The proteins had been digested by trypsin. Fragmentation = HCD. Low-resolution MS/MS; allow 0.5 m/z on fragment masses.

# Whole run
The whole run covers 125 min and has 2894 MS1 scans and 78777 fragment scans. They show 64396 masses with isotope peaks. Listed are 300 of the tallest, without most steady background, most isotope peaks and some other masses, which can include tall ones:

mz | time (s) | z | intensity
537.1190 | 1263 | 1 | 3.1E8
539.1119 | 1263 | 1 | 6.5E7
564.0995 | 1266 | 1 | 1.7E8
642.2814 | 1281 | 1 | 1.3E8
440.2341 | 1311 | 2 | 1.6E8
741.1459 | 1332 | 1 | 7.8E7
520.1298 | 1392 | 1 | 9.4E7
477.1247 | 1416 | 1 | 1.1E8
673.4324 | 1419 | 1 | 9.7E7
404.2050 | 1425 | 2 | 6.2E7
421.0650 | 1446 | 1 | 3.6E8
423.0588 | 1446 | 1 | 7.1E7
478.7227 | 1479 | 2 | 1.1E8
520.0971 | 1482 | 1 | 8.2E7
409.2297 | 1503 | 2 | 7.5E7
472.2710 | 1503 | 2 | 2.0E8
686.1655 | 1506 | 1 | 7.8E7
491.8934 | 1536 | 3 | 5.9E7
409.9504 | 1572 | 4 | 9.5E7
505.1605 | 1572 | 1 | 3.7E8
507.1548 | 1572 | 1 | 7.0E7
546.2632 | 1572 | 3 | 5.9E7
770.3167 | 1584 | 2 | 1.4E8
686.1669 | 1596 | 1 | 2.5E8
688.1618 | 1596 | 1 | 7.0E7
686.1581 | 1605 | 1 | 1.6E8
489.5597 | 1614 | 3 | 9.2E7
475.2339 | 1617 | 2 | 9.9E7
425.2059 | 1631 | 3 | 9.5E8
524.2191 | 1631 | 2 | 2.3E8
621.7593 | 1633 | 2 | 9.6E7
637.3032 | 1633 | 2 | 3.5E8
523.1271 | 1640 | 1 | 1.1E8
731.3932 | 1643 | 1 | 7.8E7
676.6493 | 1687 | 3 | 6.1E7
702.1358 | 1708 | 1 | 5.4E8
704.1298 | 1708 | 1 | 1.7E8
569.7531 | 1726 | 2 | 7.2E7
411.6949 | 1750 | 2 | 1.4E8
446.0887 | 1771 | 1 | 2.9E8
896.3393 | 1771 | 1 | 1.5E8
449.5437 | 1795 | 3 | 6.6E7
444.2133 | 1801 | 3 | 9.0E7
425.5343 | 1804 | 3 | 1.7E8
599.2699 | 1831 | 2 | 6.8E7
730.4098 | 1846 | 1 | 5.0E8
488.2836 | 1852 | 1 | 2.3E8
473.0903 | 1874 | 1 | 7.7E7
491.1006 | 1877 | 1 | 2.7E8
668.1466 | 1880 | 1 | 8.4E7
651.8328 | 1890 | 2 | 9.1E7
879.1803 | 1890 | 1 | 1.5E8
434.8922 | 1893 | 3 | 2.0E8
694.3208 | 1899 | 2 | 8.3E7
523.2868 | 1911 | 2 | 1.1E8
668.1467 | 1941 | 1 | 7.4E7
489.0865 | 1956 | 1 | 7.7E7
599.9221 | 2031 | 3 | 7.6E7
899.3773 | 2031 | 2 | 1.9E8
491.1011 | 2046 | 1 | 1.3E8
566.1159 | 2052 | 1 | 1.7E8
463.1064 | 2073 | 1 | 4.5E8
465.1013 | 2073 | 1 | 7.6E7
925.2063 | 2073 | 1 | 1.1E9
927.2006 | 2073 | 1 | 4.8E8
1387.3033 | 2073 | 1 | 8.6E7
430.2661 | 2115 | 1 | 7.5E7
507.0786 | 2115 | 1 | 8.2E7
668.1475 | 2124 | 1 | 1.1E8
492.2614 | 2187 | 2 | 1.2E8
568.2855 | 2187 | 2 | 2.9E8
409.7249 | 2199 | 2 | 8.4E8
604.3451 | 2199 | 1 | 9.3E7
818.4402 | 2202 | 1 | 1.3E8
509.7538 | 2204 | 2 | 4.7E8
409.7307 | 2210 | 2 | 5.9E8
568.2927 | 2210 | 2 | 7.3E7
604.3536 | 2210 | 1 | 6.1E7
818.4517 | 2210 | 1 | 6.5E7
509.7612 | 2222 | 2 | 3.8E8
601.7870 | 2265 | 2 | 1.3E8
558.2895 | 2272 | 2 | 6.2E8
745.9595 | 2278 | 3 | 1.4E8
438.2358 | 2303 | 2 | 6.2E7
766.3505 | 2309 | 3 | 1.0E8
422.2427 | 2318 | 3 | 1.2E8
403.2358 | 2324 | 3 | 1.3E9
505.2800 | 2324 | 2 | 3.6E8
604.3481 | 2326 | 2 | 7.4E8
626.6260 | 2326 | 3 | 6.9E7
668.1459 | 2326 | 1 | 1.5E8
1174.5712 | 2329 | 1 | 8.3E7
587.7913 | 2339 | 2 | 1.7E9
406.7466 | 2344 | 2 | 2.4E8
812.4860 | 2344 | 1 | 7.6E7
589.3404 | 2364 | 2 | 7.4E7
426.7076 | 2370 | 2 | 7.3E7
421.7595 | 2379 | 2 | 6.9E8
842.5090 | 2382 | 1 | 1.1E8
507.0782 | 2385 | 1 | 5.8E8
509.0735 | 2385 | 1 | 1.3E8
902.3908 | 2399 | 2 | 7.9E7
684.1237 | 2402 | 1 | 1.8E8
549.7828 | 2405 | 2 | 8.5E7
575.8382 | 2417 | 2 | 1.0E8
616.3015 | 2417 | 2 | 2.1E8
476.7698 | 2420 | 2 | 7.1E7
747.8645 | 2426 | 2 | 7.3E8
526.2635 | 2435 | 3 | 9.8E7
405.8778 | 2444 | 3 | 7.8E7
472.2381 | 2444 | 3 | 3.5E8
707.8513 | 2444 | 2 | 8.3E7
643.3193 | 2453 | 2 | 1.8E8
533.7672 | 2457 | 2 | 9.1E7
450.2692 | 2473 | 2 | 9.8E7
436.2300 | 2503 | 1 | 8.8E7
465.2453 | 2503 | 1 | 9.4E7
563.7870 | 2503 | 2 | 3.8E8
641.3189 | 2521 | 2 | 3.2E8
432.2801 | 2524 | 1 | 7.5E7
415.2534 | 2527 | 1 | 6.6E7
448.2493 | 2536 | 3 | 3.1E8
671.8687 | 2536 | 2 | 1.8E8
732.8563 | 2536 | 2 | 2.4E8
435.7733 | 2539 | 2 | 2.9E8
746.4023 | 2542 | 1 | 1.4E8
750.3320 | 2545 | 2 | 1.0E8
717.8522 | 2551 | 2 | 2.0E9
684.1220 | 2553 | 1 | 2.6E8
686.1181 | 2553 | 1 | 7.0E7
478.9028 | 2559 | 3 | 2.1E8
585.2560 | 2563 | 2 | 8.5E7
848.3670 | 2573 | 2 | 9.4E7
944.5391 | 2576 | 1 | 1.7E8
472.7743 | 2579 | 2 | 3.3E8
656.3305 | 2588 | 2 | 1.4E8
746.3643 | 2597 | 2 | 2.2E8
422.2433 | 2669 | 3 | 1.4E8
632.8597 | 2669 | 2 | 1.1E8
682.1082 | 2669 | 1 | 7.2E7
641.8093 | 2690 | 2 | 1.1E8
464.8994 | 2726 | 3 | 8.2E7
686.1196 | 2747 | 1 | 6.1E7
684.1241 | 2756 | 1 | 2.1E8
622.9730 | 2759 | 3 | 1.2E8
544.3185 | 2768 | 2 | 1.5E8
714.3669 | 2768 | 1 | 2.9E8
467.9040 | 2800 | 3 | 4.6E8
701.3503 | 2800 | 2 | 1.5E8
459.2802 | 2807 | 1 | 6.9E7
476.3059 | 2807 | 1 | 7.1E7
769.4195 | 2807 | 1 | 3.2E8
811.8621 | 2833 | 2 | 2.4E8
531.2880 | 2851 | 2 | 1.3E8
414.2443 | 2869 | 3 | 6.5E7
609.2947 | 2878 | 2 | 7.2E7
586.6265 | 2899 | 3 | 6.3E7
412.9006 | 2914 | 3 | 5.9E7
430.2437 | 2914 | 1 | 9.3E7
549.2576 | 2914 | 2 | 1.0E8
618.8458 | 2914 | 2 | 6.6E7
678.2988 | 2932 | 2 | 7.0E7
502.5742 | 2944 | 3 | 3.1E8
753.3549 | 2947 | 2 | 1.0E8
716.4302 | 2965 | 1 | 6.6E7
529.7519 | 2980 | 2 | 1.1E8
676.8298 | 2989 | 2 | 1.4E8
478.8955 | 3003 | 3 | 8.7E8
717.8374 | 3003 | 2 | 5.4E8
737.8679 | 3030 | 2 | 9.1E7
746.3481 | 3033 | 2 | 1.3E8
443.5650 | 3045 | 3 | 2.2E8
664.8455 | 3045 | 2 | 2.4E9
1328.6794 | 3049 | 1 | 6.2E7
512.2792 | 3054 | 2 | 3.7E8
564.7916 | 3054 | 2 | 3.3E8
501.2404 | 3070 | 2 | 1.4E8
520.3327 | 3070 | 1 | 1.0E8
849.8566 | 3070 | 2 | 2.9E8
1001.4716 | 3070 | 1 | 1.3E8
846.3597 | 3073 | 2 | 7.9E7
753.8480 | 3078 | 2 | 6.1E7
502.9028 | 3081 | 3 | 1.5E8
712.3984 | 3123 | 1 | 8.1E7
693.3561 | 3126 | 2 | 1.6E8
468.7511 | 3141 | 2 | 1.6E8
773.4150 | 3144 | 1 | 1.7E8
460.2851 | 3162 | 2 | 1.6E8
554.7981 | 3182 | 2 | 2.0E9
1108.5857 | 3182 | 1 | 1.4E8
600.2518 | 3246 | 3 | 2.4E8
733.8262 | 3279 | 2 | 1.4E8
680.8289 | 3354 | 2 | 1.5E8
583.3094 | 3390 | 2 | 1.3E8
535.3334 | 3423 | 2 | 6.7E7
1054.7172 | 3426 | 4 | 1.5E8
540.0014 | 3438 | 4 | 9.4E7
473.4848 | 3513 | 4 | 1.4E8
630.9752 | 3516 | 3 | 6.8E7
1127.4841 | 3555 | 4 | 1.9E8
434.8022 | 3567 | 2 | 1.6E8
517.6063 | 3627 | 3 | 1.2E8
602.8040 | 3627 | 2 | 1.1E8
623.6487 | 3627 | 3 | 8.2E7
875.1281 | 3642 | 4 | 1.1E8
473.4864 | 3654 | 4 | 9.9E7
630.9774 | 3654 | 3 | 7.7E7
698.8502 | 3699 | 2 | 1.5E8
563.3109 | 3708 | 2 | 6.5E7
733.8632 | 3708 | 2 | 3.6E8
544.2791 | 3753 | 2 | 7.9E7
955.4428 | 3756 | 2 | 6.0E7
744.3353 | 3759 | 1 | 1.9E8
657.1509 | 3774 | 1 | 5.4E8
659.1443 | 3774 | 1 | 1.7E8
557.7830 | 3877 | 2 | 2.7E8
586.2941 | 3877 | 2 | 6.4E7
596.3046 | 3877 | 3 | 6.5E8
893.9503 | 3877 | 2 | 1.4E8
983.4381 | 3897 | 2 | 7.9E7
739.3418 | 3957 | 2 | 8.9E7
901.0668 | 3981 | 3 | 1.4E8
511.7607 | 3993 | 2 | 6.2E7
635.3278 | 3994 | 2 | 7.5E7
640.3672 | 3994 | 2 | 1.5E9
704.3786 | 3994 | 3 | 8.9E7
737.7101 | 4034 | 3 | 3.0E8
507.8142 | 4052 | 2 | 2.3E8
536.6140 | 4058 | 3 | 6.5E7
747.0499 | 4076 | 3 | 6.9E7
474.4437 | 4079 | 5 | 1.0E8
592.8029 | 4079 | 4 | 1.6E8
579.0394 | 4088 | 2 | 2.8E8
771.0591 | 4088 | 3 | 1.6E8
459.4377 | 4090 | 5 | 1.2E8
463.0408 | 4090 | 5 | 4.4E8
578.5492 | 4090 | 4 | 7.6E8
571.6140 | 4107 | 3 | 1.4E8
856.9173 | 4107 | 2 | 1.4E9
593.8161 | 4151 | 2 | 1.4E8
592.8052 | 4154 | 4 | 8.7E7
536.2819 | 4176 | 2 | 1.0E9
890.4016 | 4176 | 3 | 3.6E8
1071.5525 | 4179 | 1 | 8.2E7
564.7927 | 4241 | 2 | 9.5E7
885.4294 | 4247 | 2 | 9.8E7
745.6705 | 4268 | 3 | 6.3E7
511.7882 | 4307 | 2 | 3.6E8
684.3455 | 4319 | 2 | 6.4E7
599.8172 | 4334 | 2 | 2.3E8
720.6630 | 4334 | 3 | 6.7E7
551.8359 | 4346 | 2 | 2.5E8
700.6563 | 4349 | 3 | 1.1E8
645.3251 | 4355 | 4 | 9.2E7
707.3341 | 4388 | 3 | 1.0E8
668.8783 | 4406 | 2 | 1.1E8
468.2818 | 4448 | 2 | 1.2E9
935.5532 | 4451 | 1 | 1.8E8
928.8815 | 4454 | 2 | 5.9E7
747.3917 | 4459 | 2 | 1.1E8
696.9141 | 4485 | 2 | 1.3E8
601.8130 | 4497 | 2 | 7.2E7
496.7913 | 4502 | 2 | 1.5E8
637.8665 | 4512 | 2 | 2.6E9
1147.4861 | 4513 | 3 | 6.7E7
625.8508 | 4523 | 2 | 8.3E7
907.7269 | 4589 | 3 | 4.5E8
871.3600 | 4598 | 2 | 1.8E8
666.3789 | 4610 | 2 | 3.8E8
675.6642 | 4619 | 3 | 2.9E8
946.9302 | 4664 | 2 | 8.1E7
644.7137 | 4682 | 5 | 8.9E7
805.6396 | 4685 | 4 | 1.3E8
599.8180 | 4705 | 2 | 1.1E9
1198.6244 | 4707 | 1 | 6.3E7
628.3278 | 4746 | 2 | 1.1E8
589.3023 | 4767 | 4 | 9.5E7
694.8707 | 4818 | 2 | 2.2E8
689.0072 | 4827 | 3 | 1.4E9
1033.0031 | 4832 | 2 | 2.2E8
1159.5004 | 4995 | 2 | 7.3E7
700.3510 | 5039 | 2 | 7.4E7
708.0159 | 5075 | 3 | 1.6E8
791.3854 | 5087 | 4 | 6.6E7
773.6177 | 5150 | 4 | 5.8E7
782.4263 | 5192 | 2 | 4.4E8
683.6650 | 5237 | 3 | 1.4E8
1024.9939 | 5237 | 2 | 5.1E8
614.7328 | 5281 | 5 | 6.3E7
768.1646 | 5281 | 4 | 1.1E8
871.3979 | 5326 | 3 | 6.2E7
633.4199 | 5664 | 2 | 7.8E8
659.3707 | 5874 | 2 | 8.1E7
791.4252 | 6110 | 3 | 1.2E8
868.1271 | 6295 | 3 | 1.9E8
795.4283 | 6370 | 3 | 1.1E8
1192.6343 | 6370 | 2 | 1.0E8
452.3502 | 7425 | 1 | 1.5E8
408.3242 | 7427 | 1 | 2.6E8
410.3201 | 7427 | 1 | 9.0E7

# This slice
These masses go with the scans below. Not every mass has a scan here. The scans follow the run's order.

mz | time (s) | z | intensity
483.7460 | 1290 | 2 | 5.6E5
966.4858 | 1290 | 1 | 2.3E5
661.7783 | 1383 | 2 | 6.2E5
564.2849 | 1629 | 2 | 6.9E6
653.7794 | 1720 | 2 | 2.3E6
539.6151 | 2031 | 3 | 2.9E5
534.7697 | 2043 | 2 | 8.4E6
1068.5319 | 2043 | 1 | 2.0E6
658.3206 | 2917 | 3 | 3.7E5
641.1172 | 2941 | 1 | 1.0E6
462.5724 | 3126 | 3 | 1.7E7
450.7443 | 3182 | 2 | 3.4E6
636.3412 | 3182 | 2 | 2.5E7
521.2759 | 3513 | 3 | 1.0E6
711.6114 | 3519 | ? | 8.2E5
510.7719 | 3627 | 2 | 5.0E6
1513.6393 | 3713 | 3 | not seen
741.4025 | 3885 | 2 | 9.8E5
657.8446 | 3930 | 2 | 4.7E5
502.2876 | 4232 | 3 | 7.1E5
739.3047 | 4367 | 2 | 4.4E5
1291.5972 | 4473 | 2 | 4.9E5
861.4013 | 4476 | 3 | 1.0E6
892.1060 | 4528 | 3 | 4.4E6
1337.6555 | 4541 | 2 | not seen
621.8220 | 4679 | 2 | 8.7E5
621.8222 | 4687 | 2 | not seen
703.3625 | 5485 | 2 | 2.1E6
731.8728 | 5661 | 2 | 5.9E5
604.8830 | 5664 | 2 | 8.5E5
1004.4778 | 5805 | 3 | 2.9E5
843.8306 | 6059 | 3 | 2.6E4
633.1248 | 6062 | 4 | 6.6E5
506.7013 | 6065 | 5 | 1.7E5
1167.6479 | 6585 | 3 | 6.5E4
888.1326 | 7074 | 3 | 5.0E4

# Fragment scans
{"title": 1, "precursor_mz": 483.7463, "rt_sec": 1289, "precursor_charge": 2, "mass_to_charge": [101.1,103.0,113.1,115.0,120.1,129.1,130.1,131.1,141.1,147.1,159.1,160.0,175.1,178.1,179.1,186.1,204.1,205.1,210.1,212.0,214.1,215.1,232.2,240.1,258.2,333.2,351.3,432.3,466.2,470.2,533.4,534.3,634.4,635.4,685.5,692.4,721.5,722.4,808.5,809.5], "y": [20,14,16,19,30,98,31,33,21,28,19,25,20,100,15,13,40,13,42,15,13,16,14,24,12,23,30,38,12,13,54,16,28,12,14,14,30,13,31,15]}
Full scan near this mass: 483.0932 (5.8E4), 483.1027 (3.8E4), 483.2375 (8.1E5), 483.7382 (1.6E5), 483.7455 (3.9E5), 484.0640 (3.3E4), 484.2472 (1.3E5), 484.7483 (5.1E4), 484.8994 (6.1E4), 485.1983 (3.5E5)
Best hit: GTSSTTVTGR
Confidence in the match: 0.99
Matched peaks: 175.1: y1 +R, 232.2: y2 +G, 432.3: y4 +VT, 533.4: y5 +T, 634.4: y6 +T, 721.5: y7 +S, 808.5: y8 +S, 159.1: b2 +GT, 214.1: y2-H2O, 215.1: y2-NH3, 141.1: b2-H2O, 131.1: a2, 333.2: b4 or y3, 534.3: y5 isotope, 635.4: y6 isotope, 722.4: y7 isotope, 809.5: y8 isotope

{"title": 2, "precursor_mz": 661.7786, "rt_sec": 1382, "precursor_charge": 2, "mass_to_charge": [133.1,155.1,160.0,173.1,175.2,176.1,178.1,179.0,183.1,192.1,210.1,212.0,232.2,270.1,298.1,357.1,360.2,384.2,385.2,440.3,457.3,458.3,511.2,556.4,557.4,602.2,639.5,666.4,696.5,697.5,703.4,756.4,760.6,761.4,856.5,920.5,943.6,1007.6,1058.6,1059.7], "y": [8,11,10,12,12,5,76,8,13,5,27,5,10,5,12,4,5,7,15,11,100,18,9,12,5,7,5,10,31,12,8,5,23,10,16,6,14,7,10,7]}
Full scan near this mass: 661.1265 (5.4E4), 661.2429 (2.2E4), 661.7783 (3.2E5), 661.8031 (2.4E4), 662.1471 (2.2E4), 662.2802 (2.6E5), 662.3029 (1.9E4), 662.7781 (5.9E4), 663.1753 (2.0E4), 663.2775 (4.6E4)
Best hit: AEDSC[+57.0215]GM[+15.9949]VPQGR
Confidence in the match: 0.98
Matched peaks: 175.2: y1 +R, 232.2: y2 +G, 360.2: y3 +Q, 457.3: y4 +P, 556.4: y5 +V, 703.4: y6 +M[+15.9949], 760.6: y7 +G, 920.5: y8 +C[+57.0215], 1007.6: y9 +S, 440.3: y4-NH3, 183.1: b2-H2O, 298.1: b3-H2O, 385.2: b4-H2O, 602.2: b6-H2O, 173.1: a2, 458.3: y4 isotope, 557.4: y5 isotope, 761.4: y7 isotope

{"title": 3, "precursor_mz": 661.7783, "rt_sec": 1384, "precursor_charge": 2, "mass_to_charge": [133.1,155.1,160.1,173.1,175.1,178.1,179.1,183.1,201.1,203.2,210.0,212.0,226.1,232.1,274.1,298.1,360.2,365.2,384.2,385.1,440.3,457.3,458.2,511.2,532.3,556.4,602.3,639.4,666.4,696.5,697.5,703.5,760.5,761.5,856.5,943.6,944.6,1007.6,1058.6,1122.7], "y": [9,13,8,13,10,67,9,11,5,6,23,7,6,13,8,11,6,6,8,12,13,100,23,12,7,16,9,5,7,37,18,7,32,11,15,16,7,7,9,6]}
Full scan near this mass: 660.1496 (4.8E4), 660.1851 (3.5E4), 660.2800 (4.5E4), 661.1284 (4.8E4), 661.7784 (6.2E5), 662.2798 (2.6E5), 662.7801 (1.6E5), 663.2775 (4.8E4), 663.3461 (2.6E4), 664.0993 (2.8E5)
Same precursor as scan 2 and at about the same time. Shared peaks include that scan's y1, y2, y3, y4, y5, y6, y7 and y9.
Best hit: AEDSC[+57.0215]GM[+15.9949]VPQGR
Confidence in the match: 0.99
Matched peaks: 175.1: y1 +R, 232.1: y2 +G, 360.2: y3 +Q, 457.3: y4 +P, 556.4: y5 +V, 703.5: y6 +M[+15.9949], 760.5: y7 +G, 1007.6: y9 +SC[+57.0215], 1122.7: y10 +D, 201.1: b2 +AE, 440.3: y4-NH3, 183.1: b2-H2O, 298.1: b3-H2O, 385.1: b4-H2O, 602.3: b6-H2O, 173.1: a2, 458.2: y4 isotope, 761.5: y7 isotope

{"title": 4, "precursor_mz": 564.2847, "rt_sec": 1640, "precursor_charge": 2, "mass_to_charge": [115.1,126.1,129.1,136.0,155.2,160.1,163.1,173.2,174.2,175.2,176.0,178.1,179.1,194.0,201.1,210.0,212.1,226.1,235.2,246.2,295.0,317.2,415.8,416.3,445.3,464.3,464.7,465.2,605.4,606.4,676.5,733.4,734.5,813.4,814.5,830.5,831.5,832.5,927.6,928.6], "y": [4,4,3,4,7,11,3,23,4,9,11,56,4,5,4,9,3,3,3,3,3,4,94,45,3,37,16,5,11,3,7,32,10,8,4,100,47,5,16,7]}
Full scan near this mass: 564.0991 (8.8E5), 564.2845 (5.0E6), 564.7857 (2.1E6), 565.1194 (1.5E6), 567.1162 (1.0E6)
Best hit: SLPPGAC[+57.0215]QAAR
Confidence in the match: 0.99
Matched peaks: 175.2: y1 +R, 246.2: y2 +A, 317.2: y3 +A, 445.3: y4 +Q, 605.4: y5 +C[+57.0215], 676.5: y6 +A, 733.4: y7 +G, 830.5: y8 +P, 415.8: y8++, 927.6: y9 +P, 464.3: y9++, 201.1: b2 +SL, 813.4: y8-NH3, 173.2: a2, 606.4: y5 isotope, 734.5: y7 isotope, 814.5: y8-NH3 isotope, 831.5: y8 isotope, 928.6: y9 isotope

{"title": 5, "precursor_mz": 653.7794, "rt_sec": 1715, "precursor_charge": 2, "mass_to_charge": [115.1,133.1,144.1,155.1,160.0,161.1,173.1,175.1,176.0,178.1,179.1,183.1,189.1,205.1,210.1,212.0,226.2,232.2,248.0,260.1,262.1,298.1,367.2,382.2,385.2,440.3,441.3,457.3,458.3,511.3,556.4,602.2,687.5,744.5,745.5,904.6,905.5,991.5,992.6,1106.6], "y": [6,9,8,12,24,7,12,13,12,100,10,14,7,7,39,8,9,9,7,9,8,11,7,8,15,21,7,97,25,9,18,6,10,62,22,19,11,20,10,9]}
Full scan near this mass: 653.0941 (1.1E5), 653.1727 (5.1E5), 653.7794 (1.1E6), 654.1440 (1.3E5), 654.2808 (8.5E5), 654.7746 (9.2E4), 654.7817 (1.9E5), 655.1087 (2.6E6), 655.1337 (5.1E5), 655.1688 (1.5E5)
Relative to scan 3, the neutral mass is about 16.00 Da lighter. Shared peaks include scan 3's y1, y2, y4 and y5. Moved by the same mass: that scan's y6 to 687.5, y7 to 744.5, y9 to 991.5, y10 to 1106.6.
Best hit: AEDSC[+57.0215]GMVPQGR
Confidence in the match: 0.98
Matched peaks: 175.1: y1 +R, 232.2: y2 +G, 457.3: y4 +PQ, 556.4: y5 +V, 687.5: y6 +M, 744.5: y7 +G, 904.6: y8 +C[+57.0215], 991.5: y9 +S, 1106.6: y10 +D, 440.3: y4-NH3, 183.1: b2-H2O, 298.1: b3-H2O, 385.2: b4-H2O, 602.2: b6-H2O, 173.1: a2, 441.3: y4-NH3 isotope, 458.3: y4 isotope, 745.5: y7 isotope, 905.5: y8 isotope, 992.6: y9 isotope

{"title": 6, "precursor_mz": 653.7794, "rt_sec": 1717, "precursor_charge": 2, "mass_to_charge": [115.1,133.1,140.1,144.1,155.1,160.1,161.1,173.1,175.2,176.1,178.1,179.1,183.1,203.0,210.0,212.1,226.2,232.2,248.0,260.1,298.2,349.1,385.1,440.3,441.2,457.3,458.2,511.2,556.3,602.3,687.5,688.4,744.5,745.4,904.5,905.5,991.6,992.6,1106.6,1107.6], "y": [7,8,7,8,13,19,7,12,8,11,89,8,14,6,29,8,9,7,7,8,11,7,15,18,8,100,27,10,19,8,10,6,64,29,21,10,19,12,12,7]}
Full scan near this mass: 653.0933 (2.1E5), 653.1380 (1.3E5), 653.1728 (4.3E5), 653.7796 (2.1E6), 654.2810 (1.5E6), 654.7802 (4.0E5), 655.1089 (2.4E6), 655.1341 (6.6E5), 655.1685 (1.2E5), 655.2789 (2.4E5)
The same precursor as scan 5 and at about the same time. Recurring here: that scan's y2, y4, y5, y6, y7, y8, y9 and y10.
Best hit: AEDSC[+57.0215]GMVPQGR
Confidence in the match: 0.98
Matched peaks: 175.2: y1 +R, 232.2: y2 +G, 457.3: y4 +PQ, 556.3: y5 +V, 687.5: y6 +M, 744.5: y7 +G, 904.5: y8 +C[+57.0215], 991.6: y9 +S, 1106.6: y10 +D, 440.3: y4-NH3, 183.1: b2-H2O, 298.2: b3-H2O, 385.1: b4-H2O, 602.3: b6-H2O, 173.1: a2, 458.2: y4 isotope, 745.4: y7 isotope, 905.5: y8 isotope, 992.6: y9 isotope, 1107.6: y10 isotope

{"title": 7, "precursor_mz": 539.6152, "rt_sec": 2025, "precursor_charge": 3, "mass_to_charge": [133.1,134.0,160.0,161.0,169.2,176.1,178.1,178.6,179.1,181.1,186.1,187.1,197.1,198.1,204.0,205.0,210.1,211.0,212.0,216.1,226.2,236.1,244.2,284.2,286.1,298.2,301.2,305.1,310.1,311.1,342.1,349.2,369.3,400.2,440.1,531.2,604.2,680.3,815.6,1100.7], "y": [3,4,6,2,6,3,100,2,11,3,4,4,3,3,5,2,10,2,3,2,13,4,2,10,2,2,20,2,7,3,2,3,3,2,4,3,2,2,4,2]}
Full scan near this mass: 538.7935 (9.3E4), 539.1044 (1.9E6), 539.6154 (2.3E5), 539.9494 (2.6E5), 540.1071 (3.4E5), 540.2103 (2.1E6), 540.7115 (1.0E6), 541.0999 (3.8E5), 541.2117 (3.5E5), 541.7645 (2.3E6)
Best hit: no reliable match

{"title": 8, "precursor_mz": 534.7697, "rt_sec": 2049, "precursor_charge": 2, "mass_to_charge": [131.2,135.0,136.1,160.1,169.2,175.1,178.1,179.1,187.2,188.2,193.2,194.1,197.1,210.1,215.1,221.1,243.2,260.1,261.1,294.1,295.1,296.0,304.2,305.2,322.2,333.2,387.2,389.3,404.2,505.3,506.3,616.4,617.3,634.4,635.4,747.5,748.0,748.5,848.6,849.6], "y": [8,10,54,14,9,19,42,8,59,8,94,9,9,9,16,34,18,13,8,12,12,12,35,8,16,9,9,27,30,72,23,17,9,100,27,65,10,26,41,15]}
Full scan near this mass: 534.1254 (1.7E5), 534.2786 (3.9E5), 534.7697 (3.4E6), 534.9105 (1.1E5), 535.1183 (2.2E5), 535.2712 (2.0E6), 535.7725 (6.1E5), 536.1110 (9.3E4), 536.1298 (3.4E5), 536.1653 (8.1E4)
Best hit: GYTLETASAR
Confidence in the match: 0.99
Matched peaks: 175.1: y1 +R, 333.2: y3 +SA, 404.2: y4 +A, 505.3: y5 +T, 634.4: y6 +E, 747.5: y7 +L, 848.6: y8 +T, 221.1: b2 +GY, 322.2: b3 +T, 387.2: y4-NH3, 616.4: y6-H2O, 304.2: b3-H2O, 193.2: a2, 294.1: a3, 136.1: imm Y, 506.3: y5 isotope, 635.4: y6 isotope, 849.6: y8 isotope

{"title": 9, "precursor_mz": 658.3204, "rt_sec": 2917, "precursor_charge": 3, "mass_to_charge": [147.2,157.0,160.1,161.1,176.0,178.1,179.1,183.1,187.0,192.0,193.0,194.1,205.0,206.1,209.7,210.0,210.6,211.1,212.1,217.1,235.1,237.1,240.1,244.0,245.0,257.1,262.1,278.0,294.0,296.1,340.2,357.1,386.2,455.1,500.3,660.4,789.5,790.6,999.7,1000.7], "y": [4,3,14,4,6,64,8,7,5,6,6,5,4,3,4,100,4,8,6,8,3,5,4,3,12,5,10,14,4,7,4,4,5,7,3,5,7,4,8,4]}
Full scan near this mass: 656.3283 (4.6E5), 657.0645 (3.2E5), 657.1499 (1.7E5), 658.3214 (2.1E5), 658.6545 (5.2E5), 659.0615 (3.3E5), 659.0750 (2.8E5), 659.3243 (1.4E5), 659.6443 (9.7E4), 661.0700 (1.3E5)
Best hit: DEIDQQSSAPLEGSLQQK
Confidence in the match: 0.90
Matched peaks: 147.2: y1 +K, 660.4: y6, 789.5: y7 +E, 999.7: y9 +PL, 500.3: y9++, 245.0: b2 +DE, 257.1: y2-H2O, 340.2: b3-H2O, 217.1: a2, 790.6: y7 isotope, 1000.7: y9 isotope

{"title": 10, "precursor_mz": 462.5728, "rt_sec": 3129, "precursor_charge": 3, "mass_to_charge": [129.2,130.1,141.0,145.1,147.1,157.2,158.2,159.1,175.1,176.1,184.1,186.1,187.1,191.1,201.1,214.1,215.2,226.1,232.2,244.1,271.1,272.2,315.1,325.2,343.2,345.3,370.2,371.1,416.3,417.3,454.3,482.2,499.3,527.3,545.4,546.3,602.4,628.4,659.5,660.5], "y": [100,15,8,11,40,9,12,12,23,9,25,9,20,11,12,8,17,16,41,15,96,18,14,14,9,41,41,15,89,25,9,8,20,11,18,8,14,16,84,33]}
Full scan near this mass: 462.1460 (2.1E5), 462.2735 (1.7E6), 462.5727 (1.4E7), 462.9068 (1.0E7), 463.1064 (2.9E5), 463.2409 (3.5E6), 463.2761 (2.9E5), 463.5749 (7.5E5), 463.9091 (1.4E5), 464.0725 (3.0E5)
Best hit: AQAELEAQELQR
Confidence in the match: 0.45
Close rivals: AGLEQELEAGVGGR (prob. 0.15)
Matched peaks (top candidate): 175.1: y1 +R, 416.3: y3 +LQ, 545.4: y4 +E, 271.1: b3 +AQA, 157.2: y1-H2O, 527.3: y4-H2O, 417.3: y3 isotope, 546.3: y4 isotope

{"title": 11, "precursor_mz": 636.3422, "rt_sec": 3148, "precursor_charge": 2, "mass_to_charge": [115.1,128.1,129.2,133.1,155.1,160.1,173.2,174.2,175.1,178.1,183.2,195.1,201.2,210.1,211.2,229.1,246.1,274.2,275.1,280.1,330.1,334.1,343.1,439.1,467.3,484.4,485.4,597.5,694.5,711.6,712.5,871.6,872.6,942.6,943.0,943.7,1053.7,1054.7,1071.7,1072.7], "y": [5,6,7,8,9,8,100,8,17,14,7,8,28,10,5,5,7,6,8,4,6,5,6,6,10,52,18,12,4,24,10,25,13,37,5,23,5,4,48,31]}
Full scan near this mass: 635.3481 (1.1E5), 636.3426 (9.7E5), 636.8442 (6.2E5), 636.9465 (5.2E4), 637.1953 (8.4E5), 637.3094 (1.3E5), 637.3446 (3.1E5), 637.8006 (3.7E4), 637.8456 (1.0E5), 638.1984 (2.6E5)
Best hit: TVEAC[+57.0215]NLPIVR
Confidence in the match: 0.99
Matched peaks: 175.1: y1 +R, 274.2: y2 +V, 484.4: y4 +PI, 597.5: y5 +L, 711.6: y6 +N, 871.6: y7 +C[+57.0215], 942.6: y8 +A, 1071.7: y9 +E, 201.2: b2 +TV, 330.1: b3 +E, 467.3: y4-NH3, 694.5: y6-NH3, 1053.7: y9-H2O, 183.2: b2-H2O, 173.2: a2, 485.4: y4 isotope, 712.5: y6 isotope, 872.6: y7 isotope, 1072.7: y9 isotope

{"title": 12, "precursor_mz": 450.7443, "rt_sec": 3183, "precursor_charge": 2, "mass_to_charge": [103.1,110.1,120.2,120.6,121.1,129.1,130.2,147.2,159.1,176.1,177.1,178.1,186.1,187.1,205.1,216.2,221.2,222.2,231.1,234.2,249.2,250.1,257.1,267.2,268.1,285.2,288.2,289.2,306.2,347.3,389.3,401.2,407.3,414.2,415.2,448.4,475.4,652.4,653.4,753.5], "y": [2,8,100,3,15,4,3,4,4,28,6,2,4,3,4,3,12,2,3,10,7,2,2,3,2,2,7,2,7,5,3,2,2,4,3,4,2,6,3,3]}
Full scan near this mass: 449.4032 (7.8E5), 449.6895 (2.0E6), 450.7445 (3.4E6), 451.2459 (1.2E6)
Best hit: FTGFTLSK
Confidence in the match: 0.99
Matched peaks: 147.2: y1 +K, 234.2: y2 +S, 347.3: y3 +L, 448.4: y4 +T, 652.4: y6 +GF, 753.5: y7 +T, 249.2: b2 +FT, 306.2: b3 +G, 129.1: y1-H2O, 216.2: y2-H2O, 231.1: b2-H2O, 288.2: b3-H2O, 221.2: a2

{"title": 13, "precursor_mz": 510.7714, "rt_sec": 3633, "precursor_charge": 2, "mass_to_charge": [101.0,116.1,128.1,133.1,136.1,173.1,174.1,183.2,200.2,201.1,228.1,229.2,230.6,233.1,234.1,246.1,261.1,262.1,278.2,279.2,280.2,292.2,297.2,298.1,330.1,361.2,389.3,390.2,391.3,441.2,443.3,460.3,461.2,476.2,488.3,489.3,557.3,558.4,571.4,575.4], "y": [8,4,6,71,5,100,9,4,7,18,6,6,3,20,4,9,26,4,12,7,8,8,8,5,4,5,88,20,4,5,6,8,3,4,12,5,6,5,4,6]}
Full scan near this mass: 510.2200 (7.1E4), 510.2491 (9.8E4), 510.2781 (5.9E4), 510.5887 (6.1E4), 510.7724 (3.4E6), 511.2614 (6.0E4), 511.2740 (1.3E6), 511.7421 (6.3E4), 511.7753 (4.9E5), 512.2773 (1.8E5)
Best hit: no confident match

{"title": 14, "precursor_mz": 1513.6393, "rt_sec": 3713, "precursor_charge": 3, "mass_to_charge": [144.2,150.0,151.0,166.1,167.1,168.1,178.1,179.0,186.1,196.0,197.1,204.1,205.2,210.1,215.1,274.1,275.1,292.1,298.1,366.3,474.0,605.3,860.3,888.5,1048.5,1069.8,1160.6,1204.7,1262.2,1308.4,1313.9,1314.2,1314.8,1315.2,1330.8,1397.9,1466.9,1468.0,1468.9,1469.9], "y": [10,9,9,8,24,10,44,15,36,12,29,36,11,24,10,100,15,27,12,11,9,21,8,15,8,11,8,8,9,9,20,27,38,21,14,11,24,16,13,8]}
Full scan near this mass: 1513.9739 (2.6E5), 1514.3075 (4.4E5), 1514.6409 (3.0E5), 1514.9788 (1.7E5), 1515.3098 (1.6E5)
Best hit: no peptide assigned

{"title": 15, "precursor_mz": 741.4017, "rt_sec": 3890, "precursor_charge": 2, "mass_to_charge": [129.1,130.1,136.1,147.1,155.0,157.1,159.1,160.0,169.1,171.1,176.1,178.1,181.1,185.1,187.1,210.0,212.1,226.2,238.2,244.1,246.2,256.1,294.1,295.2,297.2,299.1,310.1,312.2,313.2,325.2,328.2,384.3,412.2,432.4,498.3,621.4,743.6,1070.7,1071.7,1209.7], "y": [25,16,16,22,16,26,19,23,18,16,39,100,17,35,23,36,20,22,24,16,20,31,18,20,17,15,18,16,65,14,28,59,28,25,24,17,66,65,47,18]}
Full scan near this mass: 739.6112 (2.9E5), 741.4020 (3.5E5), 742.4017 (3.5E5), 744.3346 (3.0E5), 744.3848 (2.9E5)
Best hit: SPAGVPTEPTIWVK
Confidence in the match: 0.99
Matched peaks: 147.1: y1 +K, 246.2: y2 +V, 432.4: y3 +W, 743.6: y6 +PTI, 1070.7: y9 +PTE, 185.1: b2 +SP, 256.1: b3 +A, 313.2: b4 +G, 412.2: b5 +V, 129.1: y1-H2O, 1209.7: y11-NH3, 238.2: b3-H2O, 295.2: b4-H2O, 157.1: a2, 384.3: a5, 159.1: imm W, 1071.7: y9 isotope

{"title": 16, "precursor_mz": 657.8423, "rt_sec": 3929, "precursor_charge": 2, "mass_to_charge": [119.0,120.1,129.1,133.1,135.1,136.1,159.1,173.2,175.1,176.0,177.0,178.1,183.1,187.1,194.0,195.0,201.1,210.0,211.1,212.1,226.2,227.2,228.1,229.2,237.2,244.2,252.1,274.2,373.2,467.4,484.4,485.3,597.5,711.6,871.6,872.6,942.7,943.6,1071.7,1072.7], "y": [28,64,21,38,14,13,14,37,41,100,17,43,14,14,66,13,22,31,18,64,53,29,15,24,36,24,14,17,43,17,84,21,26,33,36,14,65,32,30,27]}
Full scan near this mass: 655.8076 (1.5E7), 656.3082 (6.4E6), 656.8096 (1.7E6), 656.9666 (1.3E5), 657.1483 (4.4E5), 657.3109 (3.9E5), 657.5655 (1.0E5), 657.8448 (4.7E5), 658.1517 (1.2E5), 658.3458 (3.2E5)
Against scan 11, this peptide measures about 43.00 Da heavier. Recurring here: scan 11's y1, y2, y4, y5, y6, y7, y8 and y9. Shifted by that mass: that scan's b2 to 244.2, b3 to 373.2.
Best hit: [+43.0058]-TVEAC[+57.0215]NLPIVR
Confidence in the match: 0.85
Matched peaks: 175.1: y1 +R, 274.2: y2 +V, 484.4: y4 +PI, 597.5: y5 +L, 711.6: y6 +N, 871.6: y7 +C[+57.0215], 942.7: y8 +A, 1071.7: y9 +E, 244.2: b2 +[+43.0058]-TV, 373.2: b3 +E, 467.4: y4-NH3, 226.2: b2-H2O, 485.3: y4 isotope, 872.6: y7 isotope, 943.6: y8 isotope

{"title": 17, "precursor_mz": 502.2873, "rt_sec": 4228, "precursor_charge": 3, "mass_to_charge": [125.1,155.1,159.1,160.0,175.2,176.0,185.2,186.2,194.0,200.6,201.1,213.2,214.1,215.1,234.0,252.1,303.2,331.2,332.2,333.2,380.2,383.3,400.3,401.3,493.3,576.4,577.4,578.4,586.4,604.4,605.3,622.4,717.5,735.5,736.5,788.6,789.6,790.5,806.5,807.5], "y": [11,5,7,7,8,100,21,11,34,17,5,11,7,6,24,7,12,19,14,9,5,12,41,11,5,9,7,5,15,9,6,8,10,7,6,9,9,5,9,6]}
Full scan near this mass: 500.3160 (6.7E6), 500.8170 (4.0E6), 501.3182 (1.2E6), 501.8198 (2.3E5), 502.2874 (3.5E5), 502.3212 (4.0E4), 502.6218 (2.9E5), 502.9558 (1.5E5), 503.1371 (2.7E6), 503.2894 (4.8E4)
Best hit: ELLHELALSVPGAR
Confidence in the match: 0.98
Matched peaks: 175.2: y1 +R, 303.2: y3 +GA, 400.3: y4 +P, 200.6: y4++, 586.4: y6 +SV, 493.3: b4, 622.4: b5 +E, 735.5: b6 +L, 806.5: b7 +A, 383.3: y4-NH3, 604.4: b5-H2O, 717.5: b6-H2O, 401.3: y4 isotope, 807.5: b7 isotope

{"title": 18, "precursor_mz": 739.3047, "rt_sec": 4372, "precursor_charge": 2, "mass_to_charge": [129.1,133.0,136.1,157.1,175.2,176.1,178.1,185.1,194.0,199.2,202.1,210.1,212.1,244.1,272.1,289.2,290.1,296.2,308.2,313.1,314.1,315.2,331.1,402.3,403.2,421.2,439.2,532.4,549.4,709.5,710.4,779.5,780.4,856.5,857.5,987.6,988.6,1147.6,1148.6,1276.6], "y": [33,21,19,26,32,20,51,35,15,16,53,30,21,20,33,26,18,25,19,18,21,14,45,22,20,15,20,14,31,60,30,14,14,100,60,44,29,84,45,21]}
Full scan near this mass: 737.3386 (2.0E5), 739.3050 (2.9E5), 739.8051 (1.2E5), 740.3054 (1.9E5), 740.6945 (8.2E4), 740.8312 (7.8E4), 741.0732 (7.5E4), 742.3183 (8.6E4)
Best hit: SNEC[+57.0215]MFC[+57.0215]FLNR
Confidence in the match: 0.99
Matched peaks: 175.2: y1 +R, 289.2: y2 +N, 402.3: y3 +L, 549.4: y4 +F, 709.5: y5 +C[+57.0215], 856.5: y6 +F, 987.6: y7 +M, 1147.6: y8 +C[+57.0215], 1276.6: y9 +E, 202.1: b2 +SN, 331.1: b3 +E, 532.4: y4-NH3, 185.1: b2-NH3, 313.1: b3-H2O, 314.1: b3-NH3, 710.4: y5 isotope, 857.5: y6 isotope, 988.6: y7 isotope, 1148.6: y8 isotope

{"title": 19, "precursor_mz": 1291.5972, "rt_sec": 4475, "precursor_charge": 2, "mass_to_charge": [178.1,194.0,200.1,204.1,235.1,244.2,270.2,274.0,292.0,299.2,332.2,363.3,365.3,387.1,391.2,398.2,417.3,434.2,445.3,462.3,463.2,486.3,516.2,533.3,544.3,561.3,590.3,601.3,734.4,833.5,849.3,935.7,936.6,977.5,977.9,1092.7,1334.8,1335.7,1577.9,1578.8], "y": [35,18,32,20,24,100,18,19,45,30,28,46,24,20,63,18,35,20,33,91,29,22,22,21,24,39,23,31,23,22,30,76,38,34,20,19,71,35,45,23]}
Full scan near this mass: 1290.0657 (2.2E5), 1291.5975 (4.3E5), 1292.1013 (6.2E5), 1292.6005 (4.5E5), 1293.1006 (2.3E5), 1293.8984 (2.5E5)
Best hit: VYQAVTDDLPAAFVDGSTSGGDGDPK
Confidence in the match: 0.90
Matched peaks: 244.2: y2 +PK, 833.5: y9, 977.5: y11 +GS, 1092.7: y12 +D, 1577.9: y17, 391.2: b3 +VYQ, 462.3: b4 +A, 561.3: b5 +V, 398.2: y4-H2O, 445.3: b4-NH3, 544.3: b5-NH3, 235.1: a2, 363.3: a3, 434.2: a4, 533.3: a5, 463.2: b4 isotope, 1578.8: y17 isotope

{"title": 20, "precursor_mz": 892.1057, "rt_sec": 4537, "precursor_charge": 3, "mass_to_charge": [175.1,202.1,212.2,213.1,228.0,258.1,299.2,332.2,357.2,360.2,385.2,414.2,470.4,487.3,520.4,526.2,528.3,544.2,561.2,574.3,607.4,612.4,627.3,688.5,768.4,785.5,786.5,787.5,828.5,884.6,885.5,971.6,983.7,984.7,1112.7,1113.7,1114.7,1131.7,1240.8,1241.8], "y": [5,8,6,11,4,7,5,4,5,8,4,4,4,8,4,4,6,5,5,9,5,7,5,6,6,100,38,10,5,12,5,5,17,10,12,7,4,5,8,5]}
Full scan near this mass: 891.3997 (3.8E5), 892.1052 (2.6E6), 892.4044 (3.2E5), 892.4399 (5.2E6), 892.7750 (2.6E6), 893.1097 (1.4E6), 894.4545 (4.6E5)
Best hit: SNPDFPAVSSGIYVQEVVPNSPSQR
Confidence in the match: 0.99
Matched peaks: 175.1: y1 +R, 487.3: y4 +PSQ, 574.3: y5 +S, 688.5: y6 +N, 785.5: y7 +P, 884.6: y8 +V, 983.7: y9 +V, 1112.7: y10 +E, 1240.8: y11 +Q, 202.1: b2 +SN, 299.2: b3 +P, 414.2: b4 +D, 561.2: b5 +F, 828.5: b8 +PAV, 470.4: y4-NH3, 768.4: y7-NH3, 544.2: b5-NH3, 786.5: y7 isotope, 885.5: y8 isotope, 984.7: y9 isotope, 1113.7: y10 isotope

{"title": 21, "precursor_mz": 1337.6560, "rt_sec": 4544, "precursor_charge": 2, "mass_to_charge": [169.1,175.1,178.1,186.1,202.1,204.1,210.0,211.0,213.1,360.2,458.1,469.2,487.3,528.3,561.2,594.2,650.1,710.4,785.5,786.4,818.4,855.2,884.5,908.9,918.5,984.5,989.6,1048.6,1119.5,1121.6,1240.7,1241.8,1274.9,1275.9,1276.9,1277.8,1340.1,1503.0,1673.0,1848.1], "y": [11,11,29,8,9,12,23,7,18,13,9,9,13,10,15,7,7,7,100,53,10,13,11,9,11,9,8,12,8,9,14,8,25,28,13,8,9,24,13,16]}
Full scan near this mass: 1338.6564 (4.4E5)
The same neutral mass as scan 20, at another charge and at about the same time. Shared peaks include that scan's b2, b5, y1, y4, y7, y8 and y11.
Best hit: SNPDFPAVSSGIYVQEVVPNSPSQR
Confidence in the match: 0.90
Matched peaks: 175.1: y1 +R, 487.3: y4 +PSQ, 785.5: y7 +PNS, 884.5: y8 +V, 1240.7: y11 +QEV, 1340.1: y12 +V, 1503.0: y13 +Y, 1673.0: y15 +GI, 202.1: b2 +SN, 561.2: b5 +PDF, 469.2: y4-H2O, 1048.6: y20-H2O++, 984.5: b10-H2O, 786.4: y7 isotope, 1241.8: y11 isotope

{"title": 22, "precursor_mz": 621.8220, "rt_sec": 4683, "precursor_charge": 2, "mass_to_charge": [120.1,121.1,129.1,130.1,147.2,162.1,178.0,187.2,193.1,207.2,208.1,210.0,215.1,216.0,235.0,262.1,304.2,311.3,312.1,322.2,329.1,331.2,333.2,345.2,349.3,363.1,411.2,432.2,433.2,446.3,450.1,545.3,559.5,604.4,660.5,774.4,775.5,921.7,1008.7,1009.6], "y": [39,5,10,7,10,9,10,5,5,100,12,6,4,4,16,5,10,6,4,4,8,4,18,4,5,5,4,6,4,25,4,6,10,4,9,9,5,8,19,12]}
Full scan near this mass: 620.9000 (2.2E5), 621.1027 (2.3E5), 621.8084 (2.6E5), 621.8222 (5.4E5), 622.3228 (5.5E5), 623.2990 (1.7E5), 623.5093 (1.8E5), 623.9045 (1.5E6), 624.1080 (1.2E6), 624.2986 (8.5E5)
Best hit: SFSFNTLLGEK
Confidence in the match: 0.99
Matched peaks: 147.2: y1 +K, 333.2: y3 +GE, 446.3: y4 +L, 559.5: y5 +L, 660.5: y6 +T, 774.4: y7 +N, 921.7: y8 +F, 1008.7: y9 +S, 235.0: b2 +SF, 322.2: b3 +S, 129.1: y1-H2O, 304.2: b3-H2O, 207.2: a2, 120.1: imm F, 775.5: y7 isotope, 1009.6: y9 isotope

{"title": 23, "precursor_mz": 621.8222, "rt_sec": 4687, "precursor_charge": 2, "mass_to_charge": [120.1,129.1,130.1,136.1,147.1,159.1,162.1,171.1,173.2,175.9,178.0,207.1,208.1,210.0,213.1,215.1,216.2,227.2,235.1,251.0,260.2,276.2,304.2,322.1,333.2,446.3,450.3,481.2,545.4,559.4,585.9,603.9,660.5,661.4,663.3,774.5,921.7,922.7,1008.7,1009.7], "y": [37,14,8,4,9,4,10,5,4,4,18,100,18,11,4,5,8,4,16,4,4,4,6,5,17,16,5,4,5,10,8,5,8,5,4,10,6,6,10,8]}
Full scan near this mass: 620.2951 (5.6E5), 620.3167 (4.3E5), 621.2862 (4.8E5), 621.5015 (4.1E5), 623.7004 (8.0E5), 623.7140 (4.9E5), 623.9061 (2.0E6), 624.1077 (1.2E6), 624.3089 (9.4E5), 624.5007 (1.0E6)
Same precursor as scan 22 and at about the same time. Shared peaks include that scan's y1, y3, y4, y5, y6, y7, y8 and y9.
Best hit: SFSFNTLLGEK
Confidence in the match: 0.99
Matched peaks: 147.1: y1 +K, 276.2: y2 +E, 333.2: y3 +G, 446.3: y4 +L, 559.4: y5 +L, 660.5: y6 +T, 774.5: y7 +N, 921.7: y8 +F, 1008.7: y9 +S, 235.1: b2 +SF, 322.1: b3 +S, 129.1: y1-H2O, 304.2: b3-H2O, 207.1: a2, 120.1: imm F, 1009.7: y9 isotope

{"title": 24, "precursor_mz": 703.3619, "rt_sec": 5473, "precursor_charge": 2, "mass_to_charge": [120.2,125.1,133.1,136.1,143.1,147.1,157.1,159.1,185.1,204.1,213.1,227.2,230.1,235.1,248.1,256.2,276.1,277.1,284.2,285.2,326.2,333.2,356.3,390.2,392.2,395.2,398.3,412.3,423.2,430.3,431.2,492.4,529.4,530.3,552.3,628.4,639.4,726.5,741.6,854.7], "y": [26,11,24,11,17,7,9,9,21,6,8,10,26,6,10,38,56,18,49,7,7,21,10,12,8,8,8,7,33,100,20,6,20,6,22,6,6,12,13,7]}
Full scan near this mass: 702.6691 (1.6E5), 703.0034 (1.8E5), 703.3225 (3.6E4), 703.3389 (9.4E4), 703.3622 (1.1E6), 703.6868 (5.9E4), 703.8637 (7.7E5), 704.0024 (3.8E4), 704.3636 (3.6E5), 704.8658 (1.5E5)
Best hit: C[+57.0215]DFEILVVPWK
Confidence in the match: 0.99
Matched peaks: 147.1: y1 +K, 333.2: y2 +W, 430.3: y3 +P, 529.4: y4 +V, 628.4: y5 +V, 741.6: y6 +L, 854.7: y7 +I, 492.4: y8++ +E, 276.1: b2 +C[+57.0215]D, 423.2: b3 +F, 552.3: b4 +E, 412.3: y3-H2O, 133.1: a1, 248.1: a2, 395.2: a3, 120.2: imm F, 159.1: imm W, 431.2: y3 isotope, 530.3: y4 isotope

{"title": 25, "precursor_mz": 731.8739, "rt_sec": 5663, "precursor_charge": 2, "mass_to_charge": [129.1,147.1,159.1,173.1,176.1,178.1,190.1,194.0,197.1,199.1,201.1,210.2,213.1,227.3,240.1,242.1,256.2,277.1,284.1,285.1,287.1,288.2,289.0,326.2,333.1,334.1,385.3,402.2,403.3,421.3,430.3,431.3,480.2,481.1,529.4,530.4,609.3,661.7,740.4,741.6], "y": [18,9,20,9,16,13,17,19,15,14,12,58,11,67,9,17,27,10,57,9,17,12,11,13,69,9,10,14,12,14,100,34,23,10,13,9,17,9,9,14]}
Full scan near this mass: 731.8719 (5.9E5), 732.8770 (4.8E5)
Against scan 24, this peptide measures about 57.02 Da heavier. Recurring here: scan 24's y1, y3, y4 and y6. Moved by the same mass: that scan's b3 to 480.2, b4 to 609.3.
Best hit: [+57.0215]-C[+57.0215]DFEILVVPWK
Confidence in the match: 0.60
Close rivals: C[+57.0215]D[+57.0215]FEILVVPWK (prob. 0.10)
Matched peaks (top candidate): 147.1: y1 +K, 430.3: y3 +PW, 529.4: y4 +V, 741.6: y6 +LV, 480.2: b3 +[+57.0215]-C[+57.0215]DF, 609.3: b4 +E, 129.1: y1-H2O, 190.1: a1, 333.1: b2 or y2, 159.1: imm W, 431.3: y3 isotope, 481.1: b3 isotope

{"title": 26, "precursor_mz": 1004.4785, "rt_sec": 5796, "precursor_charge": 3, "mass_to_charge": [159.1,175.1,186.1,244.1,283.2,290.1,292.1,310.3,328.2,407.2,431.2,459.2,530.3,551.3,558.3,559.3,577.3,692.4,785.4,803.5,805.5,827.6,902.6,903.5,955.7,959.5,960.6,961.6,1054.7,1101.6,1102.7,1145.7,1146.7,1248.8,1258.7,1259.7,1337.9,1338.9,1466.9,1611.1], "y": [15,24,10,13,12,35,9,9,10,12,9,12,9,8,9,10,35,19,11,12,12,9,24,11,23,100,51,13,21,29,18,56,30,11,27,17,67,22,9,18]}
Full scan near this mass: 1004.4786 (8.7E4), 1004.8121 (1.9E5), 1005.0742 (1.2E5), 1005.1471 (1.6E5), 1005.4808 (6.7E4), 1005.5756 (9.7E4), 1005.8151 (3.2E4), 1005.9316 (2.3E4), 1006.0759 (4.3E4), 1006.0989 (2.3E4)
Best hit: FSSHVSGTLGQFYQDVLWGPLDTADDR
Confidence in the match: 0.99
Matched peaks: 175.1: y1 +R, 290.1: y2 +D, 577.3: y5 +TAD, 692.4: y6 +D, 805.5: y7 +L, 902.6: y8 +P, 959.5: y9 +G, 1145.7: y10 +W, 1258.7: y11 +L, 558.3: b5, 803.5: b8 +SGT, 1101.6: b11 +LGQ, 551.3: b11++, 1248.8: b12 +F, 559.3: y5-H2O, 785.4: b8-H2O, 431.2: a4, 530.3: a5, 955.7: b10-H2O or y26+++, 159.1: imm W, 903.5: y8 isotope, 960.6: y9 isotope, 1102.7: b11 isotope, 1146.7: y10 isotope, 1259.7: y11 isotope

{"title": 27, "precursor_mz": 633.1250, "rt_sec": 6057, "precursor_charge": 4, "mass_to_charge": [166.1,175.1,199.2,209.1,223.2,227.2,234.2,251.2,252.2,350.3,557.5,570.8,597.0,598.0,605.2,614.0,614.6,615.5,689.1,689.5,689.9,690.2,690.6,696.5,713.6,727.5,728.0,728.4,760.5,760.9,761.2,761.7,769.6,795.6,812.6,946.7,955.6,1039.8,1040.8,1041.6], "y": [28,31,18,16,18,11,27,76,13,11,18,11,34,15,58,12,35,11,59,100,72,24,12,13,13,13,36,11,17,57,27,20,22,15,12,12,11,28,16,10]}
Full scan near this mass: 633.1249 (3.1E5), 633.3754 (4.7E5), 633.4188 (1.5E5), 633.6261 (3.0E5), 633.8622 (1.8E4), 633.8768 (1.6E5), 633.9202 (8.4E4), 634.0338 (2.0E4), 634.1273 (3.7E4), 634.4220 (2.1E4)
Best hit: LHVDPENFRLLGNVLVVVLARR
Confidence in the match: 0.99
Matched peaks: 175.1: y1 +R, 166.1: y2++ +R, 614.6: y5 +VLA, 713.6: y6 +V, 812.6: y7 +V, 614.0: y16+++, 689.5: y18+++ +PE, 760.9: y20+++ +VD, 251.2: b2 +LH, 350.3: b3 +V, 795.6: y7-NH3, 223.2: a2, 696.5: b12++ or y6-NH3, 615.5: y5 isotope

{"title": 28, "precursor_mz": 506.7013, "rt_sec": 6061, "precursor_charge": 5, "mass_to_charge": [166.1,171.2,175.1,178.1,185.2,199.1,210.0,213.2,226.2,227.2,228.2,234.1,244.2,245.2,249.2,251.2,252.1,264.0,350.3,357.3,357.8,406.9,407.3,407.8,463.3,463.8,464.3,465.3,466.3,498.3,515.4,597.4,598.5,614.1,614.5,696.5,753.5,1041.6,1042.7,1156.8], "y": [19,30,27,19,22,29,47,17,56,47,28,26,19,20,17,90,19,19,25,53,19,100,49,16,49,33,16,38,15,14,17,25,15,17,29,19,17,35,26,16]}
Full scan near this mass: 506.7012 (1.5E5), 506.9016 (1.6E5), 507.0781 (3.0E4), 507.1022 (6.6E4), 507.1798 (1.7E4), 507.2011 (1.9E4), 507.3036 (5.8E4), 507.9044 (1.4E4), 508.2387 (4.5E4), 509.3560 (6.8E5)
Same neutral mass as scan 27, in a different charge state and at about the same time. Recurring here: that scan's b2, b3, y1, y2++, y5 and y16+++.
Best hit: LHVDPENFRLLGNVLVVVLARR
Confidence in the match: 0.99
Matched peaks: 175.1: y1 +R, 166.1: y2++ +R, 515.4: y4 +LA, 614.5: y5 +V, 357.3: y6++ +V, 406.9: y7++ +V, 463.3: y8++ +L, 614.1: y16+++, 251.2: b2 +LH, 350.3: b3 +V, 465.3: b4 +D, 753.5: b13++, 498.3: y4-NH3, 597.4: y5-NH3, 696.5: b12++ or y6-NH3, 466.3: b4 isotope

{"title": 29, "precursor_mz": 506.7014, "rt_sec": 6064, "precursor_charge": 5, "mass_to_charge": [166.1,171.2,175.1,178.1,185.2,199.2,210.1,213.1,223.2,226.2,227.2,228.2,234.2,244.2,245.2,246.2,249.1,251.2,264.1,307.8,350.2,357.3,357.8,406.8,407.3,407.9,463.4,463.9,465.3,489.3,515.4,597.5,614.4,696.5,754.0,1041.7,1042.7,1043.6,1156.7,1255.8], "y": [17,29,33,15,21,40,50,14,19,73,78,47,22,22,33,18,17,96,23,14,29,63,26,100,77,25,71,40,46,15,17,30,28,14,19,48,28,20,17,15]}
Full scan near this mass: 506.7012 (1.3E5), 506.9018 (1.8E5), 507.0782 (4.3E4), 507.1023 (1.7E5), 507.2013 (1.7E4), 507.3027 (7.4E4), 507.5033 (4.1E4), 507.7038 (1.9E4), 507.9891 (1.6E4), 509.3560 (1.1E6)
The same neutral mass as scan 27, at another charge and at about the same time. The peaks in common include scan 27's b2, b3, y1, y2++ and y5.
Best hit: LHVDPENFRLLGNVLVVVLARR
Confidence in the match: 0.99
Matched peaks: 175.1: y1 +R, 166.1: y2++ +R, 515.4: y4 +LA, 614.4: y5 +V, 307.8: y5++, 357.3: y6++ +V, 406.8: y7++ +V, 463.4: y8++ +L, 251.2: b2 +LH, 350.2: b3 +V, 465.3: b4 +D, 597.5: y5-NH3, 223.2: a2, 696.5: b12++ or y6-NH3

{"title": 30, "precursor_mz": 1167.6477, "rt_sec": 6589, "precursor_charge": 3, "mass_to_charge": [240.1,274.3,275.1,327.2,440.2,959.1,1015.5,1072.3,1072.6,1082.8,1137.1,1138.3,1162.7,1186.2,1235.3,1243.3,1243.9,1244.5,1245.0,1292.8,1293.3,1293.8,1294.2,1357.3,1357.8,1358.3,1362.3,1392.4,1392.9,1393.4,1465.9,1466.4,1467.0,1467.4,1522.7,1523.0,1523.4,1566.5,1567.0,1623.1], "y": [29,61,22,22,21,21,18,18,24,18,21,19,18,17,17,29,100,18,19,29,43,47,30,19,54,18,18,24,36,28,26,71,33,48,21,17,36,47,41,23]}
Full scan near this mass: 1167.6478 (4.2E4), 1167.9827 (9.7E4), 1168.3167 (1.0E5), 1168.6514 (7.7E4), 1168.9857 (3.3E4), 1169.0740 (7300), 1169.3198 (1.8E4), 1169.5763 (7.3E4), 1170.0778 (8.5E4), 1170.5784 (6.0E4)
Best hit: ASVISLFAKVNVEEVGGEALGRLLVVYPWTQR
Confidence in the match: 0.30
Close rivals: ASVLSLFAKVNVEEVGGEALGRLLVVYPWTQR (prob. 0.30)
Matched peaks (top candidate): 1072.3: y19++, 1186.2: y21++ +VE, 1243.3: y22++ +N, 1292.8: y23++ +V, 1392.4: y25++ +AK, 1465.9: y26++ +F, 1522.7: y27++ +L, 1015.5: y27+++, 240.1: b3-H2O, 440.2: b5-H2O

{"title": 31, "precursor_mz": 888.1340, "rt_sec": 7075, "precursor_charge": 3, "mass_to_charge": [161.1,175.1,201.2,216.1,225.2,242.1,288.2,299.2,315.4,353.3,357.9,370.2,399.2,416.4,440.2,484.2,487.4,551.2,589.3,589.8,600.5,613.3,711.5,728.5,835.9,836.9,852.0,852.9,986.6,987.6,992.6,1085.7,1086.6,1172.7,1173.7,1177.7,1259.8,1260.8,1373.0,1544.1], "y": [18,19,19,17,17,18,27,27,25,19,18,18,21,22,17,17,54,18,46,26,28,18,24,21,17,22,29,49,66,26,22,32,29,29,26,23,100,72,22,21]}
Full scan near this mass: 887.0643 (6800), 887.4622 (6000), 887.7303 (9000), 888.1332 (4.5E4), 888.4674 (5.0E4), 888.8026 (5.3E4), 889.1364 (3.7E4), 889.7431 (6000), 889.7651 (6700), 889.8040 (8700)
Best hit: YC[+57.0215]VQLSQIQGLISSVEEQLAQLR
Confidence in the match: 0.99
Matched peaks: 175.1: y1 +R, 288.2: y2 +L, 416.4: y3 +Q, 487.4: y4 +A, 600.5: y5 +L, 728.5: y6 +Q, 986.6: y8 +EE, 1085.7: y9 +V, 1172.7: y10 +S, 1259.8: y11 +S, 835.9: y15++, 551.2: b4, 992.6: b8, 1177.7: b10 +QG, 589.3: b10++, 711.5: y6-NH3, 987.6: y8 isotope, 1173.7: y10 isotope, 1260.8: y11 isotope

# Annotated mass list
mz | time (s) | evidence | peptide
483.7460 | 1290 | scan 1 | GTSSTTVTGR
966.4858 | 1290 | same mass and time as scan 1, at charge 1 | GTSSTTVTGR
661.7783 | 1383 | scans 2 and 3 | AEDSC[+57.0215]GM[+15.9949]VPQGR
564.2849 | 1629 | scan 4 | SLPPGAC[+57.0215]QAAR
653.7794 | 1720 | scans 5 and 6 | AEDSC[+57.0215]GMVPQGR
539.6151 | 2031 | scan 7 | unlabelled
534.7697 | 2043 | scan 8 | GYTLETASAR
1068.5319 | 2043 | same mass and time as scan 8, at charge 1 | GYTLETASAR
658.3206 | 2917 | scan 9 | DEIDQQSSAPLEGSLQQK
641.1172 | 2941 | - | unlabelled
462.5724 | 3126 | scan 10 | AQAELEAQELQR (only a guess)
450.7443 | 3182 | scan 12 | FTGFTLSK
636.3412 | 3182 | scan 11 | TVEAC[+57.0215]NLPIVR
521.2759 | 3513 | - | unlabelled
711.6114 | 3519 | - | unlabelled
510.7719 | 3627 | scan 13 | unlabelled
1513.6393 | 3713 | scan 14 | unlabelled
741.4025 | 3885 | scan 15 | SPAGVPTEPTIWVK
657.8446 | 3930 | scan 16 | [+43.0058]-TVEAC[+57.0215]NLPIVR
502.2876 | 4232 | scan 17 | ELLHELALSVPGAR
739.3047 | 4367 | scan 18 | SNEC[+57.0215]MFC[+57.0215]FLNR
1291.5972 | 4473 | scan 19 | VYQAVTDDLPAAFVDGSTSGGDGDPK
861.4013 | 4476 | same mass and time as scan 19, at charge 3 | VYQAVTDDLPAAFVDGSTSGGDGDPK
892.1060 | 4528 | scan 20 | SNPDFPAVSSGIYVQEVVPNSPSQR
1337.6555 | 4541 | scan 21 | SNPDFPAVSSGIYVQEVVPNSPSQR
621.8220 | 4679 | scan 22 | SFSFNTLLGEK
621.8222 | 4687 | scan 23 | SFSFNTLLGEK
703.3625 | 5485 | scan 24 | C[+57.0215]DFEILVVPWK
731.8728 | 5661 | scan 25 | [+57.0215]-C[+57.0215]DFEILVVPWK (uncertain)
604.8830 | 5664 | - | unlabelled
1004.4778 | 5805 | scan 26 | FSSHVSGTLGQFYQDVLWGPLDTADDR
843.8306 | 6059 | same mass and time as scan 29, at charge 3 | LHVDPENFRLLGNVLVVVLARR
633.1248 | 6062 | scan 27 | LHVDPENFRLLGNVLVVVLARR
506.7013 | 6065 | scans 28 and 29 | LHVDPENFRLLGNVLVVVLARR
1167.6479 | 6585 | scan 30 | ASVISLFAKVNVEEVGGEALGRLLVVYPWTQR (only a guess)
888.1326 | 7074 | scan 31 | YC[+57.0215]VQLSQIQGLISSVEEQLAQLR